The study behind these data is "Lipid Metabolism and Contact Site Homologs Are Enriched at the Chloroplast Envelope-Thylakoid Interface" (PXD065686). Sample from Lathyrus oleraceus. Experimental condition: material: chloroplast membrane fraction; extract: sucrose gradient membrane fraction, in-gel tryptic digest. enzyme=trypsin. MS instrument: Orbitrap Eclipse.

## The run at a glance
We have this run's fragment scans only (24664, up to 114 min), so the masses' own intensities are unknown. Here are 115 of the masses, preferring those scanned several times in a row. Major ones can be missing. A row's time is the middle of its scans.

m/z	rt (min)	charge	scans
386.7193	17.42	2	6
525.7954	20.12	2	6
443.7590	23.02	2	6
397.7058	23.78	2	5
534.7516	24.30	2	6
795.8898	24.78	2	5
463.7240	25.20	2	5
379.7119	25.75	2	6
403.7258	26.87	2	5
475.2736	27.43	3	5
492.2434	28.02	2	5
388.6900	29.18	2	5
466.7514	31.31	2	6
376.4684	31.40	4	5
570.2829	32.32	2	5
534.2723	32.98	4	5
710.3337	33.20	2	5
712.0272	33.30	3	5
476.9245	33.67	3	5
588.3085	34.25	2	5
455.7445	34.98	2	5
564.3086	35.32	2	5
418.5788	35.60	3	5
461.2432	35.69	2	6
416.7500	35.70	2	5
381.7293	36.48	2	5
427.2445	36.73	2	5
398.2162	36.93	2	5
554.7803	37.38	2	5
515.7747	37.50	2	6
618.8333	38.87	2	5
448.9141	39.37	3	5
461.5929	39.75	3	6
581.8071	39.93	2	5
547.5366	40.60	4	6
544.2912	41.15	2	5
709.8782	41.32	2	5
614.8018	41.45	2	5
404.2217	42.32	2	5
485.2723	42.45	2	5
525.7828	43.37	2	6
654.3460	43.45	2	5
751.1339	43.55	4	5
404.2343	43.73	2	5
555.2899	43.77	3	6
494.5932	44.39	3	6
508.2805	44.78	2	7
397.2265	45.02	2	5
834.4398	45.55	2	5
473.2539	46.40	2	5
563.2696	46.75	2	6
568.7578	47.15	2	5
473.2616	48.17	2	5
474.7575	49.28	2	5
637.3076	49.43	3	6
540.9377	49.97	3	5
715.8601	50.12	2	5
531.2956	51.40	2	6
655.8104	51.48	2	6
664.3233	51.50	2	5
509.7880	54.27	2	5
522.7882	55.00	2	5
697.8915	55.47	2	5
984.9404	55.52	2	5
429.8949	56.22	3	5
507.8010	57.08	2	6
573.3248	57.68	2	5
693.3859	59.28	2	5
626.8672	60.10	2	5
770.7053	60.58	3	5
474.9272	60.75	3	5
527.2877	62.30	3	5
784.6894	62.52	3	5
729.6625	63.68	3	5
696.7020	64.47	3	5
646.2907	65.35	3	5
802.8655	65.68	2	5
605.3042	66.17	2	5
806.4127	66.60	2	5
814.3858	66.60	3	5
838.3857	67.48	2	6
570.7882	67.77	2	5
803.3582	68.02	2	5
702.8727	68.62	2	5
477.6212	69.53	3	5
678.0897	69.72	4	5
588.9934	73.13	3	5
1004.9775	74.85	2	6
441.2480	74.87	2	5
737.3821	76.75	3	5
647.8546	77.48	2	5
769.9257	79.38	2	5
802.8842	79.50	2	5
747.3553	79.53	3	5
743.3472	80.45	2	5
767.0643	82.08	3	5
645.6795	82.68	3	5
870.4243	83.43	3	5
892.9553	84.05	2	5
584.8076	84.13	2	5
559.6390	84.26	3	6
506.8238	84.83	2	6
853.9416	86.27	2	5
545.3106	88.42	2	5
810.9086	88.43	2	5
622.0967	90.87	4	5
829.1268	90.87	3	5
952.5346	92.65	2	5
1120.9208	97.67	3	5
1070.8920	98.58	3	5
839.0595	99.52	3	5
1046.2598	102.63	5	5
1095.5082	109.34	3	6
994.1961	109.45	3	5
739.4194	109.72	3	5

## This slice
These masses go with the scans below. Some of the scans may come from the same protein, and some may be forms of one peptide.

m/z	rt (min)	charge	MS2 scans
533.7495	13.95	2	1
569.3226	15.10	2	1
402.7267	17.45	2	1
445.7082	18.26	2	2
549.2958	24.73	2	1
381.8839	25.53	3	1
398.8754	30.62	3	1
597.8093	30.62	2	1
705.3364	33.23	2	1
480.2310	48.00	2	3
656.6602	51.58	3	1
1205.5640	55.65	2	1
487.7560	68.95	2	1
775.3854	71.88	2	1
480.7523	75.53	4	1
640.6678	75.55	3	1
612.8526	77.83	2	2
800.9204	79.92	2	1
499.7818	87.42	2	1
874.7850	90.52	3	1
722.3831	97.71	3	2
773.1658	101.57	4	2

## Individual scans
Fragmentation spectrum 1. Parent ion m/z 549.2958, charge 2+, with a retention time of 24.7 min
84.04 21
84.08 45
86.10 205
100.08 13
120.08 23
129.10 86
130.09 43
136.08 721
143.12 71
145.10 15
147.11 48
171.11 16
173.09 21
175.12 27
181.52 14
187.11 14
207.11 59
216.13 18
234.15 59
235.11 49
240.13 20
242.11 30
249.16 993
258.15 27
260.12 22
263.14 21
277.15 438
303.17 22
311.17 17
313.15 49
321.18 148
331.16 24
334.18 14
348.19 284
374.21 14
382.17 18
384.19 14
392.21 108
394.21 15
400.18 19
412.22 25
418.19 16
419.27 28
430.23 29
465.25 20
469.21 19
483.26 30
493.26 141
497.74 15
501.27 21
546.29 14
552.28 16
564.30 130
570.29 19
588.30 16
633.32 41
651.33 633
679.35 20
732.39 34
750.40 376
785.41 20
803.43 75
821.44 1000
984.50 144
Peptide candidates:
- LYAVSATASSK, 99%
Source protein: DEAD-box ATP-dependent RNA helicase 3 (KIW84_064259, A0A9D4WDV2)
Peak identities: y1 = 147.11 | y2 = 234.15 | y3 = 321.18 | y4 = 392.21 | y5 = 493.26 | y6 = 564.30 | y7 = 651.33 | y8 = 750.40 | y9 = 821.44 | y10 = 984.50 | b2 = 277.15 | b3 = 348.19 | y1-H2O = 129.10 | y1-NH3 = 130.09 | y2-H2O = 216.13 | y3-H2O = 303.17 | y4-H2O = 374.21 | y6-H2O = 546.29 | y7-H2O = 633.32 | y8-H2O = 732.39 | y9-H2O = 803.43 | a2 = 249.16 | internal AV-CO = 143.12 | internal AT-CO = 145.10 | internal AV = 171.11 | internal AT = 173.09 | internal VS = 187.11 | internal YA-CO = 207.11 | internal YA = 235.11 | internal AVS-H2O = 240.13 | internal SAT-H2O = 242.11 | internal AVS = 258.15 | internal SAT = 260.12 | internal SATA = 331.16 | internal YAV = 334.18 | immonium K-NH3 = 84.08 | immonium L/I = 86.10 | immonium Y = 136.08

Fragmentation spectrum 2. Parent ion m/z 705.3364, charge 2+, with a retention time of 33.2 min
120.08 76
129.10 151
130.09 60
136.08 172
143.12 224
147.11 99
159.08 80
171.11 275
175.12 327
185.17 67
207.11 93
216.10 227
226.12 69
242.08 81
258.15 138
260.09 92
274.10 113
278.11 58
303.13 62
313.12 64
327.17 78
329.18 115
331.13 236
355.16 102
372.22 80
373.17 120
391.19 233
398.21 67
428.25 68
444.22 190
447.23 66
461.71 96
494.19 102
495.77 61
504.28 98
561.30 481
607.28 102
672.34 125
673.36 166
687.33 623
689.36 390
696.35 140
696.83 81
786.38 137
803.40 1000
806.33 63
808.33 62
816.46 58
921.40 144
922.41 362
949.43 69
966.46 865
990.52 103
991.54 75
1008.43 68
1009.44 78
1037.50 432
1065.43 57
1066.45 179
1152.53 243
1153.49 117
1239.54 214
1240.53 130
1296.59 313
Peptide candidates: not identified

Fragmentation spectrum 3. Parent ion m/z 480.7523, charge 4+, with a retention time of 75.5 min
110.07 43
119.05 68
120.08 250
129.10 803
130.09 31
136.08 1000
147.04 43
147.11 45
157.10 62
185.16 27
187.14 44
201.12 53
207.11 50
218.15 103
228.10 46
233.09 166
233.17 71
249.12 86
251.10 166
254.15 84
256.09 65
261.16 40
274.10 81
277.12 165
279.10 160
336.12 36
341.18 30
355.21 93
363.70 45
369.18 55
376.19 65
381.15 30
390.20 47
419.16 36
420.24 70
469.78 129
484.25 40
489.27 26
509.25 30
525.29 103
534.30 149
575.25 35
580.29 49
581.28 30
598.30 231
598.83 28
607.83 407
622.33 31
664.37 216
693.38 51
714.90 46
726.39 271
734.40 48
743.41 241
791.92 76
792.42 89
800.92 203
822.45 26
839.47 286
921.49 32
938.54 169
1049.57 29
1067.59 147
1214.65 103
Peptide candidates:
- GVYDGTLFEVLKNEHAK, 99%
Source protein: Peroxygenase 4 (KIW84_061259, A0A9D4W514)
Peak identities: y1 = 147.11 | y2 = 218.15 | y3 = 355.21 | y4 = 484.25 | y5 = 598.30 | y6 = 726.39 | y6++ = 363.70 | y7 = 839.47 | y7++ = 420.24 | y8 = 938.54 | y8++ = 469.78 | y9 = 1067.59 | y9++ = 534.30 | y10 = 1214.65 | y10++ = 607.83 | y11++ = 664.37 | y12++ = 714.90 | y13++ = 743.41 | y14++ = 800.92 | b2 = 157.10 | y1-NH3 = 130.09 | y2-NH3 = 201.12 | y5-H2O = 580.29 | y7-NH3 = 822.45 | y9-H2O = 1049.57 | y9-H2O++ = 525.29 | y10-H2O++ = 598.83 | y13-H2O++ = 734.40 | y14-H2O++ = 791.92 | b6-H2O = 575.25 | a2 = 129.10 | internal LF-CO = 233.17 | internal FE-CO = 249.12 | internal YD-CO = 251.10 | internal DGT-H2O = 256.09 | internal LF = 261.16 | internal DGT = 274.10 | internal FE = 277.12 | internal YD = 279.10 | internal YDG = 336.12 | internal FEV = 376.19 | internal NEH = 381.15 | internal LFE = 390.20 | internal LFEV = 489.27 | internal KNEH = 509.25 | immonium H = 110.07 | immonium F = 120.08 | immonium Y = 136.08 | y14-H2O++ isotope = 792.42

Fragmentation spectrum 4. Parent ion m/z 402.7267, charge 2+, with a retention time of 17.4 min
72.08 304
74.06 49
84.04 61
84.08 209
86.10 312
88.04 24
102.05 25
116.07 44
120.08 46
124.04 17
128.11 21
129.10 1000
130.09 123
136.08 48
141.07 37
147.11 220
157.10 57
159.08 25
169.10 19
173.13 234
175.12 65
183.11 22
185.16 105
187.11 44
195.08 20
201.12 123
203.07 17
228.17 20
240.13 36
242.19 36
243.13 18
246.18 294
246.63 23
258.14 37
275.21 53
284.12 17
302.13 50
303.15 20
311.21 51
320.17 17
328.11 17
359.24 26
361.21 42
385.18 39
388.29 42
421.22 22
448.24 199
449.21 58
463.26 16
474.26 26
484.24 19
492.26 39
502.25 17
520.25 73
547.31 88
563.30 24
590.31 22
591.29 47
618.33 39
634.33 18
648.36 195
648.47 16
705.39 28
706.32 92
Peptide candidates:
- GVTVSDVK, 99%
Source protein: Beta-galactosidase (KIW84_030866, A0A9D4XTJ1)
Peak identities: y1 = 147.11 | y2 = 246.18 | y3 = 361.21 | y4 = 448.24 | y5 = 547.31 | y6 = 648.36 | b2 = 157.10 | b3 = 258.14 | y1-NH3 = 130.09 | y2-H2O = 228.17 | b3-H2O = 240.13 | a2 = 129.10 | internal VS-H2O = 169.10 | internal VT-CO = 173.13 | internal VT-H2O = 183.11 | internal VS = 187.11 | internal VT = 201.12 | internal SD = 203.07 | internal VSD-H2O = 284.12 | internal VSD = 302.13 | immonium V = 72.08 | immonium T = 74.06 | immonium K-NH3 = 84.08 | immonium D = 88.04
Likely also present: YREAADIIKK (3+), giving y2 = 275.21 | b2 = 320.17 | y3 = 388.29 | b3 = 449.21 | b4 = 520.25 | b5 = 591.29 | b6 = 706.32

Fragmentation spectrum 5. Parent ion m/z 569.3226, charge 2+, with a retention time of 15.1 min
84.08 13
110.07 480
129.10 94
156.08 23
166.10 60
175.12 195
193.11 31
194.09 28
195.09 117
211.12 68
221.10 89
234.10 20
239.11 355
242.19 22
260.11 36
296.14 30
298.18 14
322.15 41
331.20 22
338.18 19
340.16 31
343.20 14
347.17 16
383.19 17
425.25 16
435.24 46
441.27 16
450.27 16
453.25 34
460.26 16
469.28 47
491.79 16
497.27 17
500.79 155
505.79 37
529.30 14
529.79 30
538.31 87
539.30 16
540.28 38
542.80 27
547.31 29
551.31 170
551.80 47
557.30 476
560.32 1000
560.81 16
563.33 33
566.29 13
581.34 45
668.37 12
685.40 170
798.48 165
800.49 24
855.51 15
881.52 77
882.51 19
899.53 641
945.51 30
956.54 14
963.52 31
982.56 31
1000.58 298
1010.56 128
Peptide candidates:
- HTTLKPLGDR, 99%
Source protein: 20 kDa chaperonin, chloroplastic (KIW84_040675, A0A9D4X7V9)
Peak identities: y1 = 175.12 | y3 = 347.17 | y5 = 557.30 | y6 = 685.40 | y6++ = 343.20 | y7 = 798.48 | y8 = 899.53 | y8++ = 450.27 | y9 = 1000.58 | y9++ = 500.79 | b2 = 239.11 | b3 = 340.16 | b4 = 453.25 | b5 = 581.34 | b9 = 963.52 | y5-H2O = 539.30 | y5-NH3 = 540.28 | y6-NH3 = 668.37 | y8-H2O = 881.52 | y8-NH3 = 882.51 | y8-H2O++ = 441.27 | y9-H2O = 982.56 | y9-H2O++ = 491.79 | b2-H2O = 221.10 | b3-H2O = 322.15 | b4-H2O = 435.24 | b5-H2O = 563.33 | b9-H2O = 945.51 | a2 = 211.12 | a4 = 425.25 | parent-H2O++ = 560.32 | parent-NH3++ = 560.81 | internal LK = 242.19 | internal PLGD = 383.19 | immonium K-NH3 = 84.08 | immonium H = 110.07

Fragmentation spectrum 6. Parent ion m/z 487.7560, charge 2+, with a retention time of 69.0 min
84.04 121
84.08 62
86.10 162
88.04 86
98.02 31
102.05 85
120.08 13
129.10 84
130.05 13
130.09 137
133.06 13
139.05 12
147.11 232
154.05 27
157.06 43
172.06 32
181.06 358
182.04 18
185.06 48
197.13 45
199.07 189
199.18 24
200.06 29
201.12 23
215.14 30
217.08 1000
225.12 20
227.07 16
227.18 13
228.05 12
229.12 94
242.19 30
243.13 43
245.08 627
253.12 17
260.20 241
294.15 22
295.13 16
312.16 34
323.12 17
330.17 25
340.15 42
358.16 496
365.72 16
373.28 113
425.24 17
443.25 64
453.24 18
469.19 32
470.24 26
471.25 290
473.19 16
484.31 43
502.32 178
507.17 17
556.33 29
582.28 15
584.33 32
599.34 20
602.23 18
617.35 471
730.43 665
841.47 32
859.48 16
Peptide candidates:
- DELDELIK, 99%
Source protein: Peroxygenase 4 (KIW84_061259, A0A9D4W514)
Peak identities: y1 = 147.11 | y2 = 260.20 | y3 = 373.28 | y4 = 502.32 | y5 = 617.35 | y6 = 730.43 | y6++ = 365.72 | y7 = 859.48 | b2 = 245.08 | b3 = 358.16 | b4 = 473.19 | b5 = 602.23 | y1-H2O = 129.10 | y1-NH3 = 130.09 | y2-H2O = 242.19 | y4-H2O = 484.31 | y5-H2O = 599.34 | y7-H2O = 841.47 | b2-H2O = 227.07 | b3-H2O = 340.15 | a1 = 88.04 | a2 = 217.08 | a3 = 330.17 | internal LI-CO = 199.18 | internal LD-CO = 201.12 | internal EL-CO = 215.14 | internal EL-H2O = 225.12 | internal LI = 227.18 | internal LD = 229.12 | internal EL = 243.13 | internal LDEL = 471.25 | immonium E-H2O = 84.04 | immonium K-NH3 = 84.08 | immonium L/I = 86.10 | immonium E = 102.05

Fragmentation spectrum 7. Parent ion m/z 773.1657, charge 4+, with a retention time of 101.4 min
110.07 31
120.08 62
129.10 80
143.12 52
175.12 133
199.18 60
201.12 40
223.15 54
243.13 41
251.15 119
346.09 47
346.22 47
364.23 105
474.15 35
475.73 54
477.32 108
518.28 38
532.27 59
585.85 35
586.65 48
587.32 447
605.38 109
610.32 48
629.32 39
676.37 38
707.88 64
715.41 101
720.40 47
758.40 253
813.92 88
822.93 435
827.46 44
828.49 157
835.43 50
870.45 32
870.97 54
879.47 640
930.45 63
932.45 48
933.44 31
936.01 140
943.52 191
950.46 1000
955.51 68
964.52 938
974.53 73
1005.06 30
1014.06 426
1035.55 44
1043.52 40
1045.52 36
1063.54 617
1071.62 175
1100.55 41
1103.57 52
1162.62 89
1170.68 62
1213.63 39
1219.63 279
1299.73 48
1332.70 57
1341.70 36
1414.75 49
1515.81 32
Peptide candidates:
- HLILQDDDIVGILETDEVKDLKPLSDR, 99%
Source protein: 20 kDa chaperonin, chloroplastic (KIW84_040675, A0A9D4X7V9)
Peak identities: y1 = 175.12 | y5 = 587.32 | y6 = 715.41 | y7 = 828.49 | y8 = 943.52 | y9 = 1071.62 | y10 = 1170.68 | y10++ = 585.85 | y11 = 1299.73 | y12 = 1414.75 | y12++ = 707.88 | y13 = 1515.81 | y13++ = 758.40 | y14++ = 822.93 | y15++ = 879.47 | y15+++ = 586.65 | y16++ = 936.01 | y17++ = 964.52 | y18++ = 1014.06 | y18+++ = 676.37 | b2 = 251.15 | b3 = 364.23 | b4 = 477.32 | b5 = 605.38 | b6 = 720.40 | b7 = 835.43 | b8 = 950.46 | b8++ = 475.73 | b9 = 1063.54 | b9++ = 532.27 | b10 = 1162.62 | b11 = 1219.63 | b11++ = 610.32 | y14-H2O++ = 813.92 | y15-H2O++ = 870.45 | y17-H2O++ = 955.51 | y18-H2O++ = 1005.06 | b3-H2O = 346.22 | b8-H2O = 932.45 | b8-NH3 = 933.44 | a2 = 223.15 | a9 = 1035.55 | internal LS = 201.12 | internal LE = 243.13 | internal DDD = 346.09 | internal QDDD = 474.15 | immonium H = 110.07

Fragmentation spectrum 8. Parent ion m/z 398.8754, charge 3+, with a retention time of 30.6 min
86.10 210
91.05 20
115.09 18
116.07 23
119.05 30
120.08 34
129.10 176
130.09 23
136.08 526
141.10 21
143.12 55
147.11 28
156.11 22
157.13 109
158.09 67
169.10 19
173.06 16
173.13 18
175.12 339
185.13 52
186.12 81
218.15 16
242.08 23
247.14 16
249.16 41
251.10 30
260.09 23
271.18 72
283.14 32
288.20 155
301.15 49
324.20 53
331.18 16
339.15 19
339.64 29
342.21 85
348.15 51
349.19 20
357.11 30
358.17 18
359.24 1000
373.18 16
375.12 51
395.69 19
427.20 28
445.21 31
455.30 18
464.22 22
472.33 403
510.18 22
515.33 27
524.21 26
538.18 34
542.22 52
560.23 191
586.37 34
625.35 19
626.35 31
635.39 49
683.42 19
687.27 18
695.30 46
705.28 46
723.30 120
Peptide candidates:
- GKDGSDYIALR, 99%
Source protein: 20 kDa chaperonin, chloroplastic (KIW84_040675, A0A9D4X7V9)
Peak identities: y1 = 175.12 | y2 = 288.20 | y3 = 359.24 | y4 = 472.33 | y5 = 635.39 | b2 = 186.12 | b3 = 301.15 | b4 = 358.17 | b5 = 445.21 | b6 = 560.23 | b7 = 723.30 | y1-NH3 = 158.09 | y2-NH3 = 271.18 | y3-NH3 = 342.21 | y4-NH3 = 455.30 | b2-NH3 = 169.10 | b3-H2O = 283.14 | b5-H2O = 427.20 | b6-H2O = 542.22 | b7-H2O = 705.28 | a7 = 695.30 | internal IA-CO = 157.13 | internal DG = 173.06 | internal IA = 185.13 | internal DGS-H2O = 242.08 | internal DGS = 260.09 | internal DGSD = 375.12 | immonium L/I = 86.10 | immonium Y = 136.08

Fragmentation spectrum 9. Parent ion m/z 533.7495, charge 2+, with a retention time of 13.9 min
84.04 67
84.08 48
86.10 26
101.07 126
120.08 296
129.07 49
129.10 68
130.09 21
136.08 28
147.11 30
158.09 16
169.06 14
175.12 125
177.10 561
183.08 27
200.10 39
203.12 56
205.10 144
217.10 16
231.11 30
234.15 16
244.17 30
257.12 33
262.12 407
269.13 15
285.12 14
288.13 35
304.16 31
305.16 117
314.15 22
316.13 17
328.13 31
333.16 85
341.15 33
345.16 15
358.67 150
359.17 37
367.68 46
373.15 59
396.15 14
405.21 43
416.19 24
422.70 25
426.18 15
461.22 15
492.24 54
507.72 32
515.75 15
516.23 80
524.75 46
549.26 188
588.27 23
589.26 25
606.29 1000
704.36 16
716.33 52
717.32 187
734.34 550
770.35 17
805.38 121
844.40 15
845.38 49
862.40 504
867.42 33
Peptide candidates:
- GFGAQGGSTER, 99%
Source protein: Beta-galactosidase (KIW84_030866, A0A9D4XTJ1)
Peak identities: y1 = 175.12 | y2 = 304.16 | y3 = 405.21 | y4 = 492.24 | y5 = 549.26 | y6 = 606.29 | y7 = 734.34 | y7++ = 367.68 | y8 = 805.38 | y9 = 862.40 | b2 = 205.10 | b3 = 262.12 | b4 = 333.16 | b5 = 461.22 | y1-NH3 = 158.09 | y6-H2O = 588.27 | y6-NH3 = 589.26 | y7-H2O = 716.33 | y7-NH3 = 717.32 | y7-H2O++ = 358.67 | y9-H2O = 844.40 | y9-NH3 = 845.38 | y9-H2O++ = 422.70 | a2 = 177.10 | a4 = 305.16 | internal GA = 129.07 | internal AQ = 200.10 | internal GAQ = 257.12 | internal GAQG = 314.15 | immonium E-H2O = 84.04 | immonium Q = 101.07 | immonium F = 120.08

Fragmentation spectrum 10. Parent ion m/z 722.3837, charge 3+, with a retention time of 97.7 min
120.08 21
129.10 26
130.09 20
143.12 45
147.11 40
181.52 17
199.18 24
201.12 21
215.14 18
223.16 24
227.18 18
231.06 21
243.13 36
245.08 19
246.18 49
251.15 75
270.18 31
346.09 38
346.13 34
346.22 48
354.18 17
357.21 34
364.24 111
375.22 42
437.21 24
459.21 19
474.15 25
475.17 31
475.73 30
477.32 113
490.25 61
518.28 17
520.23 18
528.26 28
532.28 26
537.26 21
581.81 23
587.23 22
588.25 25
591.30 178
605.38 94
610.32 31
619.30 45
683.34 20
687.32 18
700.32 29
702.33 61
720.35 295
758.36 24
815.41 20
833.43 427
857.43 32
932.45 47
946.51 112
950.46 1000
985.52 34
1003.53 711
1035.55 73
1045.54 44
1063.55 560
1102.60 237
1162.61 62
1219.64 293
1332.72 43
Compared with scan 7, this peptide measures about 924.50 Da lighter. Recurring here: that scan's b5, b8, b8++, b9, b9++, b10, b11 and b11++. Shifted by that mass: that scan's y9 to 147.11 (y1 here), y10 to 246.18 (y2 here), y11 to 375.22 (y3 here), y12 to 490.25 (y4 here), y13 to 591.30 (y5 here).
Peptide candidates:
- HLILQDDDIVGILETDEVK, 99%
Source protein: 20 kDa chaperonin, chloroplastic (KIW84_040675, A0A9D4X7V9)
Peak identities: y1 = 147.11 | y2 = 246.18 | y3 = 375.22 | y4 = 490.25 | y5 = 591.30 | y6 = 720.35 | y7 = 833.43 | y8 = 946.51 | y9 = 1003.53 | y10 = 1102.60 | b2 = 251.15 | b3 = 364.24 | b4 = 477.32 | b5 = 605.38 | b8 = 950.46 | b8++ = 475.73 | b9 = 1063.55 | b9++ = 532.28 | b10 = 1162.61 | b10++ = 581.81 | b11 = 1219.64 | b11++ = 610.32 | b12 = 1332.72 | y1-H2O = 129.10 | y1-NH3 = 130.09 | y3-H2O = 357.21 | y6-H2O = 702.33 | y7-H2O = 815.41 | y9-H2O = 985.52 | b3-H2O = 346.22 | b8-H2O = 932.45 | b9-H2O = 1045.54 | a2 = 223.16 | a9 = 1035.55 | internal LI-CO = 199.18 | internal LE-CO = 215.14 | internal LI = 227.18 | internal DD = 231.06 | internal LE = 243.13 | internal DE = 245.08 | internal IVG = 270.18 | internal DDD = 346.09 | internal ETD = 346.13 | internal LETD = 459.21 | internal QDDD = 474.15 | internal ETDE = 475.17

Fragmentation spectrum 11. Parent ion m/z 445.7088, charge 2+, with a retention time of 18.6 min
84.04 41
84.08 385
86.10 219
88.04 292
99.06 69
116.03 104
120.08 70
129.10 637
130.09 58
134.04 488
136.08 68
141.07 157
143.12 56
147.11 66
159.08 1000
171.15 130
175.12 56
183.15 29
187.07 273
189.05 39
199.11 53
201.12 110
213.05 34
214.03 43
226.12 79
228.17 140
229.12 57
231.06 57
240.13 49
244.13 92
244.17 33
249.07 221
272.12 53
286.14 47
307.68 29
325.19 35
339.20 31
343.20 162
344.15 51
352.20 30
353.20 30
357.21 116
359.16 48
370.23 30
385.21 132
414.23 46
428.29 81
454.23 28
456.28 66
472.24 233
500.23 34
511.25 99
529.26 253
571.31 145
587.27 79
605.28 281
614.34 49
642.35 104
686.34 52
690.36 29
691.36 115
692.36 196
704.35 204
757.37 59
Peptide candidates:
- DAVKDIDD, 99%
Source protein: VTT domain-containing protein (KIW84_076184, A0A9D4VXA8)
Peak identities: y1 = 134.04 | y2 = 249.07 | y5 = 605.28 | y6 = 704.35 | b2 = 187.07 | b3 = 286.14 | b4 = 414.23 | b5 = 529.26 | b6 = 642.35 | b7 = 757.37 | y1-H2O = 116.03 | y2-H2O = 231.06 | y3-H2O = 344.15 | y5-H2O = 587.27 | y6-H2O = 686.34 | b4-NH3++ = 199.11 | b5-H2O = 511.25 | a1 = 88.04 | a2 = 159.08 | internal DI-CO = 201.12 | internal VK = 228.17 | internal DI = 229.12 | internal KD = 244.13 | internal VKD = 343.20 | internal KDI = 357.21 | internal VKDI = 456.28 | internal KDID = 472.24 | immonium K-NH3 = 84.08 | immonium L/I = 86.10

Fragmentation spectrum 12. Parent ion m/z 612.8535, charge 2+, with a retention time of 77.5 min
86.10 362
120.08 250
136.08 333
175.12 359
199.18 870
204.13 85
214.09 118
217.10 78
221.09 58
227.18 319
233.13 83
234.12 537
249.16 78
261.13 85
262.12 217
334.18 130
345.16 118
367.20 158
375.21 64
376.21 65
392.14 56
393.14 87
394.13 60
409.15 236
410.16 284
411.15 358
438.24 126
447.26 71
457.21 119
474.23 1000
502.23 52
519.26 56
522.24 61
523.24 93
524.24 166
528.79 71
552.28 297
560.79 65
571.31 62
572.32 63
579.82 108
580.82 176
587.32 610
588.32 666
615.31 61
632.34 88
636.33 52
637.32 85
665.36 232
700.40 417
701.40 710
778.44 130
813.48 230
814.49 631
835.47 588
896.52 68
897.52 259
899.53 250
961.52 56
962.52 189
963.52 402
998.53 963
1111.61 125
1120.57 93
Peptide candidates:
- ILYGLINAYGK, 99%
Source protein: DEAD-box ATP-dependent RNA helicase 3 (KIW84_064259, A0A9D4WDV2)
Peak identities: y2 = 204.13 | y3 = 367.20 | y4 = 438.24 | y5 = 552.28 | y6 = 665.36 | y7 = 778.44 | y8 = 835.47 | y9 = 998.53 | y10 = 1111.61 | b2 = 227.18 | b4 = 447.26 | a2 = 199.18 | internal LYG = 334.18 | immonium L/I = 86.10 | immonium Y = 136.08
Likely also present: NFM[Oxidation]LLLPSDR (2+), giving y1 = 175.12 | b2 = 262.12 | b3 = 409.15 | y4 = 474.23 | b4 = 522.24 | y5 = 587.32 | y6 = 700.40 | y7 = 813.48

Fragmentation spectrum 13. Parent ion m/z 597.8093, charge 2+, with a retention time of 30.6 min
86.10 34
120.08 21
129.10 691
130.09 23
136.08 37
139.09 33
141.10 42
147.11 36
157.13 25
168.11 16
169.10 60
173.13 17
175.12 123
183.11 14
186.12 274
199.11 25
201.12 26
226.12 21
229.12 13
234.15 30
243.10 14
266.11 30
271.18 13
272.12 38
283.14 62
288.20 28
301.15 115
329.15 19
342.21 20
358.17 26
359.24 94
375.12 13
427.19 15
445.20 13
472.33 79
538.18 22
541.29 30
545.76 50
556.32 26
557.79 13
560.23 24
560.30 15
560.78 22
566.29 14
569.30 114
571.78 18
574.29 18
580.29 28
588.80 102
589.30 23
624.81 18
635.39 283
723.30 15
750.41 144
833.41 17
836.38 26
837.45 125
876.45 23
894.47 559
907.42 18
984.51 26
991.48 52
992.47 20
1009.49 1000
Same neutral mass as scan 8, at another charge and at about the same time. Recurring here: scan 8's b5, b6, b7, y1, y2, y3, y4 and y5.
Peptide candidates:
- GKDGSDYIALR, 99%
Source protein: 20 kDa chaperonin, chloroplastic (KIW84_040675, A0A9D4X7V9)
Peak identities: y1 = 175.12 | y2 = 288.20 | y3 = 359.24 | y4 = 472.33 | y5 = 635.39 | y6 = 750.41 | y7 = 837.45 | y8 = 894.47 | y9 = 1009.49 | y10++ = 569.30 | b2 = 186.12 | b3 = 301.15 | b4 = 358.17 | b5 = 445.20 | b6 = 560.23 | b7 = 723.30 | b8 = 836.38 | b9 = 907.42 | y2-NH3 = 271.18 | y3-NH3 = 342.21 | y8-H2O = 876.45 | y9-H2O = 991.48 | y9-NH3 = 992.47 | y10-NH3++ = 560.78 | b2-H2O = 168.11 | b2-NH3 = 169.10 | b3-H2O = 283.14 | b5-H2O = 427.19 | parent-H2O++ = 588.80 | parent-NH3++ = 589.30 | internal DGSD = 375.12 | immonium L/I = 86.10 | immonium Y = 136.08

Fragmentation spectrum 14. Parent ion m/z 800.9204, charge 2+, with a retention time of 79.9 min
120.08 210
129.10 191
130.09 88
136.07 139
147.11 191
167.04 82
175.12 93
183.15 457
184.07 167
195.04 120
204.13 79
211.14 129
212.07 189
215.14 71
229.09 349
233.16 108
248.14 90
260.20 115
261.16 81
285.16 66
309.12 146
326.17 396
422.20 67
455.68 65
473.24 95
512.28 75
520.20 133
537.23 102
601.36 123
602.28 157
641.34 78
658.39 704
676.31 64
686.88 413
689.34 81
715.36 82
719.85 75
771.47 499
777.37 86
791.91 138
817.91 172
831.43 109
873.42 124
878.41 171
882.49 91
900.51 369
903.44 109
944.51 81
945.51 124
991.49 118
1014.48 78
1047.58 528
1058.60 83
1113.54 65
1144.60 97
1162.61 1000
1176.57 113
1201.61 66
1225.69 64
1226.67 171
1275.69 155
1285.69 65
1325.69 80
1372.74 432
Peptide candidates:
- NNPIDFELGGGQVIK, 99%
Source protein: peptidylprolyl isomerase (KIW84_046115, A0A9D4XL02)
Peak identities: y1 = 147.11 | y2 = 260.20 | y6 = 601.36 | y7 = 658.39 | y8 = 771.47 | y9 = 900.51 | y10 = 1047.58 | y11 = 1162.61 | y12 = 1275.69 | y13 = 1372.74 | y13++ = 686.88 | b2 = 229.09 | y1-H2O = 129.10 | y1-NH3 = 130.09 | y11-H2O = 1144.60 | b2-NH3 = 212.07 | b3-NH3 = 309.12 | b4-NH3 = 422.20 | b5-NH3 = 537.23 | parent-H2O++ = 791.91 | internal PI-CO = 183.15 | internal PI = 211.14 | internal GQV = 285.16 | internal PID = 326.17 | internal PIDF = 473.24 | internal PIDFE = 602.28 | internal PIDFEL = 715.36 | immonium F = 120.08

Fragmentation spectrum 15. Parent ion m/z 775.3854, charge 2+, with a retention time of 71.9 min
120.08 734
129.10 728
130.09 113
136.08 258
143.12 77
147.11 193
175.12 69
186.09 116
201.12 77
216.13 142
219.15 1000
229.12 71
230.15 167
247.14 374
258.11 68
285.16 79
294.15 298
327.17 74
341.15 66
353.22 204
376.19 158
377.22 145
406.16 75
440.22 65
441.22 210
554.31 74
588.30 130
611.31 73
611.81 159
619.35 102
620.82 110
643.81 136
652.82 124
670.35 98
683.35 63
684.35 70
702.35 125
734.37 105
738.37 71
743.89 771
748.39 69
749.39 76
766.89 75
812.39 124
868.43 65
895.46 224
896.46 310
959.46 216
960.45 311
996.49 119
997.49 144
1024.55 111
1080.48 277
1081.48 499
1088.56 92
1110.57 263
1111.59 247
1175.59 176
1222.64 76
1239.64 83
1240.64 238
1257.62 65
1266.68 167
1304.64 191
Peptide candidates:
- FVESKFEEIFM[Oxidation]K, 99%
Source protein: Peroxygenase 4 (KIW84_061259, A0A9D4W514)
Peak identities: y1 = 147.11 | y2 = 294.15 | y3 = 441.22 | y4 = 554.31 | y5 = 683.35 | y6 = 812.39 | y7 = 959.46 | b2 = 247.14 | b3 = 376.19 | y1-H2O = 129.10 | y1-NH3 = 130.09 | y2-CH4SO = 230.15 | y3-CH4SO = 377.22 | y5-CH4SO = 619.35 | y6-CH4SO = 748.39 | y7-CH4SO = 895.46 | y10-CH4SO = 1239.64 | a2 = 219.15 | internal FEE = 406.16 | immonium F = 120.08

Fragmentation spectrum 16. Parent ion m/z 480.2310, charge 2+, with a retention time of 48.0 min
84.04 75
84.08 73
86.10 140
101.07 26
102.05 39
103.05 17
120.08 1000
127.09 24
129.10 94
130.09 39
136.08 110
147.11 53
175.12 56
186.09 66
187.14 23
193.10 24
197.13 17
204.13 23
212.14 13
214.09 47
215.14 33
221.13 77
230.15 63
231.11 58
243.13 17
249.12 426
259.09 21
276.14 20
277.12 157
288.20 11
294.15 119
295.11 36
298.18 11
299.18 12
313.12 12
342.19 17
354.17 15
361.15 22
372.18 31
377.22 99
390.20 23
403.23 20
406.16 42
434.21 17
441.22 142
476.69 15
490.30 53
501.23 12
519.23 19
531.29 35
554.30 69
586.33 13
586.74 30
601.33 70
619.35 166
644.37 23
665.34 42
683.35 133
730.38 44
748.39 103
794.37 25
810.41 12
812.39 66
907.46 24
Compared with scan 15, this peptide measures about 590.31 Da lighter. Recurring here: that scan's y1, y2, y3, y4 and y6.
Peptide candidates:
- FEEIFM[Oxidation]K, 99%
Source protein: Peroxygenase 4 (KIW84_061259, A0A9D4W514)
Peak identities: y1 = 147.11 | y2 = 294.15 | y3 = 441.22 | y4 = 554.30 | y6 = 812.39 | b2 = 277.12 | b3 = 406.16 | y1-H2O = 129.10 | y1-NH3 = 130.09 | y2-CH4SO = 230.15 | y2-H2O = 276.14 | y3-CH4SO = 377.22 | y4-CH4SO = 490.30 | y5-CH4SO = 619.35 | y5-H2O = 665.34 | y6-CH4SO = 748.39 | y6-H2O = 794.37 | b4-H2O = 501.23 | a2 = 249.12 | internal EI-CO = 215.14 | internal EI = 243.13 | internal EE = 259.09 | internal FM[Oxidation] = 295.11 | internal EIF = 390.20 | immonium E-H2O = 84.04 | immonium K-NH3 = 84.08 | immonium L/I = 86.10 | immonium E = 102.05 | immonium F = 120.08

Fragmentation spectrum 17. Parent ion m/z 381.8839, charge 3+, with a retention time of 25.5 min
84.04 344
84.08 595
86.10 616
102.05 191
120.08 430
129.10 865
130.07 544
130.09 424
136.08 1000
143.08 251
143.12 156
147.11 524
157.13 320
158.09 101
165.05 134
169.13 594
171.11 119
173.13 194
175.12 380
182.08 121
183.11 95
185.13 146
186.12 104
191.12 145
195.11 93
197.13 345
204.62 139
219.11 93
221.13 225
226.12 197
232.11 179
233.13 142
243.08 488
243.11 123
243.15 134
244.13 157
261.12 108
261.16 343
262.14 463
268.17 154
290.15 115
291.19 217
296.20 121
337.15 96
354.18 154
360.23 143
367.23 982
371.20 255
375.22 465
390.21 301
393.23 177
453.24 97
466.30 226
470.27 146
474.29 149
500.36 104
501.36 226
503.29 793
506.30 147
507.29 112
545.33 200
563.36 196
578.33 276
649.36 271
Peptide candidates:
- KNQVEAVLDK, 99%
Source protein: Beta-galactosidase (KIW84_030866, A0A9D4XTJ1)
Peak identities: y1 = 147.11 | y2 = 262.14 | y3 = 375.22 | y4 = 474.29 | y5 = 545.33 | b2 = 243.15 | b3 = 371.20 | b4 = 470.27 | y1-H2O = 129.10 | y1-NH3 = 130.09 | y2-H2O = 244.13 | b2-NH3 = 226.12 | b3-NH3 = 354.18 | b4-NH3 = 453.24 | immonium E-H2O = 84.04 | immonium K-NH3 = 84.08 | immonium L/I = 86.10 | immonium E = 102.05

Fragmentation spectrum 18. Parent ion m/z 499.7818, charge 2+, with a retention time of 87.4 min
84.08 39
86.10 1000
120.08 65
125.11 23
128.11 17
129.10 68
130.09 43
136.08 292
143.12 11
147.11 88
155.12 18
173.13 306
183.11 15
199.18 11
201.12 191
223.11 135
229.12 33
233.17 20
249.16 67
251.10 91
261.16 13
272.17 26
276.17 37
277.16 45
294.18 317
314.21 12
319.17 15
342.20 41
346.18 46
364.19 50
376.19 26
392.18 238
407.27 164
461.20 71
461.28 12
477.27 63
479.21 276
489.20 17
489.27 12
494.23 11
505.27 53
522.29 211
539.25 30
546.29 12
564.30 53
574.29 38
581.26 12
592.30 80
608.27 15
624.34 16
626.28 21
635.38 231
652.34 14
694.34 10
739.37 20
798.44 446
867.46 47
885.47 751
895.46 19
Peptide candidates:
- ISYLDIFK, 99%
Source protein: 1-deoxy-D-xylulose-5-phosphate reductoisomerase (KIW84_041834, A0A9D4XDR1)
Peak identities: y1 = 147.11 | y2 = 294.18 | y3 = 407.27 | y4 = 522.29 | y5 = 635.38 | y6 = 798.44 | y7 = 885.47 | b2 = 201.12 | b3 = 364.19 | b4 = 477.27 | b5 = 592.30 | y1-H2O = 129.10 | y1-NH3 = 130.09 | y2-H2O = 276.17 | y2-NH3 = 277.16 | y4-NH3 = 505.27 | y7-H2O = 867.46 | b2-H2O = 183.11 | b3-H2O = 346.18 | b5-H2O = 574.29 | a2 = 173.13 | a5 = 564.30 | internal SY-CO = 223.11 | internal LD = 229.12 | internal IF-CO = 233.17 | internal SY = 251.10 | internal IF = 261.16 | internal LDI = 342.20 | internal DIF = 376.19 | internal YLD = 392.18 | internal SYLD = 479.21 | internal LDIF = 489.27 | immonium K-NH3 = 84.08 | immonium L/I = 86.10 | immonium F = 120.08 | immonium Y = 136.08

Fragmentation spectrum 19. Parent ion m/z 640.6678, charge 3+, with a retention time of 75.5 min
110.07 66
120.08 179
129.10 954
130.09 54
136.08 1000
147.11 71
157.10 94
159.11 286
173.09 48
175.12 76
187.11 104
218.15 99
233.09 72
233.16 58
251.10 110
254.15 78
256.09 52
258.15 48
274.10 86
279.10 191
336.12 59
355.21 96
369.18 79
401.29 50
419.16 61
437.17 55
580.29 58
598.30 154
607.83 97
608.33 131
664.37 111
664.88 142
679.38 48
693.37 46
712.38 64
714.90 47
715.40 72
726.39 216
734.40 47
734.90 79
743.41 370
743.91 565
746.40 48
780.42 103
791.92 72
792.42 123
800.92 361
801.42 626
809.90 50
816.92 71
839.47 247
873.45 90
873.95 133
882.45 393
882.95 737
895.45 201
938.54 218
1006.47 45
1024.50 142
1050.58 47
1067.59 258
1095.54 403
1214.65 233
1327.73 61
Same neutral mass as scan 3, at another charge and at about the same time. The peaks in common include that scan's y8, y9, y10, y10++, y11++, y12++, y13++ and y14++.
Peptide candidates:
- GVYDGTLFEVLKNEHAK, 99%
Source protein: Peroxygenase 4 (KIW84_061259, A0A9D4W514)
Peak identities: y1 = 147.11 | y2 = 218.15 | y3 = 355.21 | y5 = 598.30 | y6 = 726.39 | y7 = 839.47 | y8 = 938.54 | y9 = 1067.59 | y10 = 1214.65 | y10++ = 607.83 | y11 = 1327.73 | y11++ = 664.37 | y12++ = 714.90 | y13++ = 743.41 | y14++ = 800.92 | y15++ = 882.45 | b2 = 157.10 | y1-NH3 = 130.09 | y5-H2O = 580.29 | y13-H2O++ = 734.40 | y14-H2O++ = 791.92 | y15-H2O++ = 873.45 | y15-NH3++ = 873.95 | a2 = 129.10 | internal YD-CO = 251.10 | internal DGT-H2O = 256.09 | internal DGT = 274.10 | internal YD = 279.10 | internal YDG = 336.12 | internal YDGT = 437.17 | immonium H = 110.07 | immonium F = 120.08 | immonium Y = 136.08 | y10++ isotope = 608.33 | y11++ isotope = 664.88 | y12++ isotope = 715.40 | y13-H2O++ isotope = 734.90 | y13++ isotope = 743.91 | y14-H2O++ isotope = 792.42 | y14++ isotope = 801.42 | y15++ isotope = 882.95

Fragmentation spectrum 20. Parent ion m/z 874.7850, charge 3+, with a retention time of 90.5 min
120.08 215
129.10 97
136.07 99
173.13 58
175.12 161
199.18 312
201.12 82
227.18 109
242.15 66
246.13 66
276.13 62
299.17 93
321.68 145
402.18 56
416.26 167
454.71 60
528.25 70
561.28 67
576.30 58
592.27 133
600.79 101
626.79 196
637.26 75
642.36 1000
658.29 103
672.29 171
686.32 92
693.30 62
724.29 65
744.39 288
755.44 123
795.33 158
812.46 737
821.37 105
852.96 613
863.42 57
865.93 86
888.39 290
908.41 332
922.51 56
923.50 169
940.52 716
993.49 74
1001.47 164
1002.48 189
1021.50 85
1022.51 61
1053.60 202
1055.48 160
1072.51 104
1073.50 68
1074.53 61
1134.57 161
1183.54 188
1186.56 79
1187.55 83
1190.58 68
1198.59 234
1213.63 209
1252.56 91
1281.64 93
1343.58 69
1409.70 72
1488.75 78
Peptide candidates:
- ILPADSEHSAIFQC[Carbamidomethyl]IQGLPEGALR, 99%
Source protein: 1-deoxy-D-xylulose-5-phosphate reductoisomerase (KIW84_041834, A0A9D4XDR1)
Peak identities: y1 = 175.12 | y4 = 416.26 | y6 = 642.36 | y6++ = 321.68 | y7 = 755.44 | y8 = 812.46 | y9 = 940.52 | y10 = 1053.60 | y11 = 1213.63 | y13 = 1488.75 | y22++ = 1198.59 | b2 = 227.18 | b8 = 863.42 | b10 = 1021.50 | b11 = 1134.57 | b12 = 1281.64 | b13 = 1409.70 | y9-H2O = 922.51 | y9-NH3 = 923.50 | a2 = 199.18 | internal IQ = 242.15 | internal FQ = 276.13 | internal IQG = 299.17 | internal QC[Carbamidomethyl]I = 402.18 | internal PADSEH = 637.26 | immonium F = 120.08

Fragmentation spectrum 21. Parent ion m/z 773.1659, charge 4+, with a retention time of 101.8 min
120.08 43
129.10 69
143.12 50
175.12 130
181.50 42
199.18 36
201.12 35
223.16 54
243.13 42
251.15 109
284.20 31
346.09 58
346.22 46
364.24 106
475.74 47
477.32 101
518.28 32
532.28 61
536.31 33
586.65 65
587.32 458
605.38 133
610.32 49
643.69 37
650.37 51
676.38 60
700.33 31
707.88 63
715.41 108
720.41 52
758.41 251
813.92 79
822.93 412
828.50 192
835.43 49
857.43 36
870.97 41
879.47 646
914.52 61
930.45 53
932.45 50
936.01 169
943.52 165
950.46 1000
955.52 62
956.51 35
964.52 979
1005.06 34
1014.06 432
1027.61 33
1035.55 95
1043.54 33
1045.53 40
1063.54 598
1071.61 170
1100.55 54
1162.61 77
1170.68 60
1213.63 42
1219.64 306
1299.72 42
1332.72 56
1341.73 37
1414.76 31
Same precursor as scan 7 and at about the same time. The peaks in common include scan 7's y13++, y14++, y15++, y15+++, y16++, y17++, y18++ and y18+++.
Peptide candidates:
- HLILQDDDIVGILETDEVKDLKPLSDR, 99%
Source protein: 20 kDa chaperonin, chloroplastic (KIW84_040675, A0A9D4X7V9)
Peak identities: y1 = 175.12 | y5 = 587.32 | y6 = 715.41 | y7 = 828.50 | y8 = 943.52 | y9 = 1071.61 | y9++ = 536.31 | y10 = 1170.68 | y11 = 1299.72 | y11++ = 650.37 | y12 = 1414.76 | y12++ = 707.88 | y13++ = 758.41 | y14++ = 822.93 | y15++ = 879.47 | y15+++ = 586.65 | y16++ = 936.01 | y17++ = 964.52 | y18++ = 1014.06 | y18+++ = 676.38 | b2 = 251.15 | b3 = 364.24 | b4 = 477.32 | b5 = 605.38 | b6 = 720.41 | b7 = 835.43 | b8 = 950.46 | b8++ = 475.74 | b9 = 1063.54 | b9++ = 532.28 | b10 = 1162.61 | b11 = 1219.64 | b11++ = 610.32 | b12 = 1332.72 | y14-H2O++ = 813.92 | y17-H2O++ = 955.52 | y18-H2O++ = 1005.06 | b3-H2O = 346.22 | b8-H2O = 932.45 | b9-H2O = 1045.53 | a2 = 223.16 | a9 = 1035.55 | internal LS = 201.12 | internal LE = 243.13 | internal GIL = 284.20 | internal DDD = 346.09

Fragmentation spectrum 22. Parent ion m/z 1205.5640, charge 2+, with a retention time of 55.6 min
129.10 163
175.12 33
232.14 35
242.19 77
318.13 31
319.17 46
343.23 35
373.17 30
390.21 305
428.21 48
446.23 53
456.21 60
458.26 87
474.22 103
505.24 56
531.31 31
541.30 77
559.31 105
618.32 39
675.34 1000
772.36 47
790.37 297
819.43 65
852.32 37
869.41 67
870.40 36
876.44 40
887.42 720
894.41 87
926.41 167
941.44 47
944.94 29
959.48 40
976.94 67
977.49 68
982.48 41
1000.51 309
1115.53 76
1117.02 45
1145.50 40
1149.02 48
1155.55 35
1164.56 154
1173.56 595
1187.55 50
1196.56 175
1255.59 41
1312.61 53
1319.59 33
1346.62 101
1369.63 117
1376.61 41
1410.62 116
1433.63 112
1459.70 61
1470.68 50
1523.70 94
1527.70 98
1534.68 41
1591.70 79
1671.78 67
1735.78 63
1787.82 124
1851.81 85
Peptide candidates:
- IKTDTPYGTGGGM[Oxidation]DLPNGLDASGR as its M+1 isotope, 90%
Source protein: Photosystem II 10 kDa polypeptide, chloroplastic (KIW84_010153, A0A9D5BDU1)
Peak identities: y1 = 175.12 | y2 = 232.14 | y3 = 319.17 | y4 = 390.21 | y5 = 505.24 | y6 = 618.32 | y7 = 675.34 | b2 = 242.19 | b3 = 343.23 | b4 = 458.26 | b5 = 559.31 | b7 = 819.43 | b8 = 876.44 | b9 = 977.49 | b14 = 1410.62 | b15 = 1523.70 | y8-NH3 = 772.36 | y9-NH3 = 869.41 | y18-H2O = 1735.78 | b5-H2O = 541.30 | b9-H2O = 959.48 | b14-CH4SO = 1346.62 | b15-CH4SO = 1459.70 | a5 = 531.31 | parent-NH3++ = 1196.56 | internal KTDT = 446.23

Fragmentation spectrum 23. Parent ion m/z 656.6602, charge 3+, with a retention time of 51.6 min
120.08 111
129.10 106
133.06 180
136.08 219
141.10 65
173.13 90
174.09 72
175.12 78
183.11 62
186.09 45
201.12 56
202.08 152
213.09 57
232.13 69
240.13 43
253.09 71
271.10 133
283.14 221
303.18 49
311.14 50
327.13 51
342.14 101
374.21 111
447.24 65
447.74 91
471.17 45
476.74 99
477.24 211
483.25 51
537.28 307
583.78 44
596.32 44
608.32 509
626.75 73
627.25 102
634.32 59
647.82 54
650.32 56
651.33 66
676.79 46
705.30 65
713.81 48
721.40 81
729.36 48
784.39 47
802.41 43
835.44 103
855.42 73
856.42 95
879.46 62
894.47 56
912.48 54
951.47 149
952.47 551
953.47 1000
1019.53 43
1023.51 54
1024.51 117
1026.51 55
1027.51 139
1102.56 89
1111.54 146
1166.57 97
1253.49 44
Peptide candidates:
- APDNIKYPSM[Oxidation]NLAYAAGR, 99%
Source protein: 1-deoxy-D-xylulose-5-phosphate reductoisomerase (KIW84_041834, A0A9D4XDR1)
Peak identities: y1 = 175.12 | y3 = 303.18 | y4 = 374.21 | y5 = 537.28 | y6 = 608.32 | y7 = 721.40 | y8 = 835.44 | y11 = 1166.57 | y11++ = 583.78 | y13++ = 729.36 | b7 = 802.41 | y11-CH4SO = 1102.56 | b7-H2O = 784.39 | a2 = 141.10 | internal PDN = 327.13 | immonium Y = 136.08

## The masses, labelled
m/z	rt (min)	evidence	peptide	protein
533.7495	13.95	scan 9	GFGAQGGSTER	Beta-galactosidase (A0A9D4XTJ1)
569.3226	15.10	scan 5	HTTLKPLGDR	20 kDa chaperonin, chloroplastic (A0A9D4X7V9)
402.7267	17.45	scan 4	GVTVSDVK	Beta-galactosidase (A0A9D4XTJ1)
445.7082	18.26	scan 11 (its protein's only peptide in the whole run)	DAVKDIDD	VTT domain-containing protein (A0A9D4VXA8) (rests on one peptide)
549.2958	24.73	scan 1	LYAVSATASSK	DEAD-box ATP-dependent RNA helicase 3 (A0A9D4WDV2)
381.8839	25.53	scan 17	KNQVEAVLDK	Beta-galactosidase (A0A9D4XTJ1)
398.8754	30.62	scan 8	GKDGSDYIALR	20 kDa chaperonin, chloroplastic (A0A9D4X7V9)
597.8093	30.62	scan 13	GKDGSDYIALR	20 kDa chaperonin, chloroplastic (A0A9D4X7V9)
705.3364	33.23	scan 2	no label	-
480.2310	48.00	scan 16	FEEIFM[Oxidation]K	Peroxygenase 4 (A0A9D4W514)
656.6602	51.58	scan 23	APDNIKYPSM[Oxidation]NLAYAAGR	1-deoxy-D-xylulose-5-phosphate reductoisomerase (A0A9D4XDR1)
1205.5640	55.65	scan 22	IKTDTPYGTGGGM[Oxidation]DLPNGLDASGR as its M+1 isotope	Photosystem II 10 kDa polypeptide, chloroplastic (A0A9D5BDU1)
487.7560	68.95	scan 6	DELDELIK	Peroxygenase 4 (A0A9D4W514)
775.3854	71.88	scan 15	FVESKFEEIFM[Oxidation]K	Peroxygenase 4 (A0A9D4W514)
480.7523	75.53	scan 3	GVYDGTLFEVLKNEHAK	Peroxygenase 4 (A0A9D4W514)
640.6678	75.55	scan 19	GVYDGTLFEVLKNEHAK	Peroxygenase 4 (A0A9D4W514)
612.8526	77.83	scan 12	ILYGLINAYGK	DEAD-box ATP-dependent RNA helicase 3 (A0A9D4WDV2)
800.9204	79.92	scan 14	NNPIDFELGGGQVIK	peptidylprolyl isomerase (A0A9D4XL02)
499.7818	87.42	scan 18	ISYLDIFK	1-deoxy-D-xylulose-5-phosphate reductoisomerase (A0A9D4XDR1)
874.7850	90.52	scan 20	ILPADSEHSAIFQC[Carbamidomethyl]IQGLPEGALR	1-deoxy-D-xylulose-5-phosphate reductoisomerase (A0A9D4XDR1)
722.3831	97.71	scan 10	HLILQDDDIVGILETDEVK	20 kDa chaperonin, chloroplastic (A0A9D4X7V9)
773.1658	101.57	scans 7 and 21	HLILQDDDIVGILETDEVKDLKPLSDR	20 kDa chaperonin, chloroplastic (A0A9D4X7V9)

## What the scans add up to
- Scans 1 and 12: 2 peptides of DEAD-box ATP-dependent RNA helicase 3 (KIW84_064259, A0A9D4WDV2). These scans cover residues 317-327 and 330-340 of its 625 residues.
- Scans 3, 6, 15, 16 and 19: 4 peptides of Peroxygenase 4 (KIW84_061259, A0A9D4W514). These scans cover residues 134-145, 157-164 and 203-219 of its 224 residues.
- Scans 4, 9 and 17: 3 peptides of Beta-galactosidase (KIW84_030866, A0A9D4XTJ1). These scans cover residues 126-144 and 167-176 of its 227 residues.
- Scans 5, 7, 8, 10, 13 and 21: 4 peptides of 20 kDa chaperonin, chloroplastic (KIW84_040675, A0A9D4X7V9). These scans cover residues 59-68, 140-166 and 234-244 of its 253 residues.
- Scans 18, 20 and 23: 3 peptides of 1-deoxy-D-xylulose-5-phosphate reductoisomerase (KIW84_041834, A0A9D4XDR1). These scans cover residues 222-245, 378-395 and 420-427 of its 474 residues.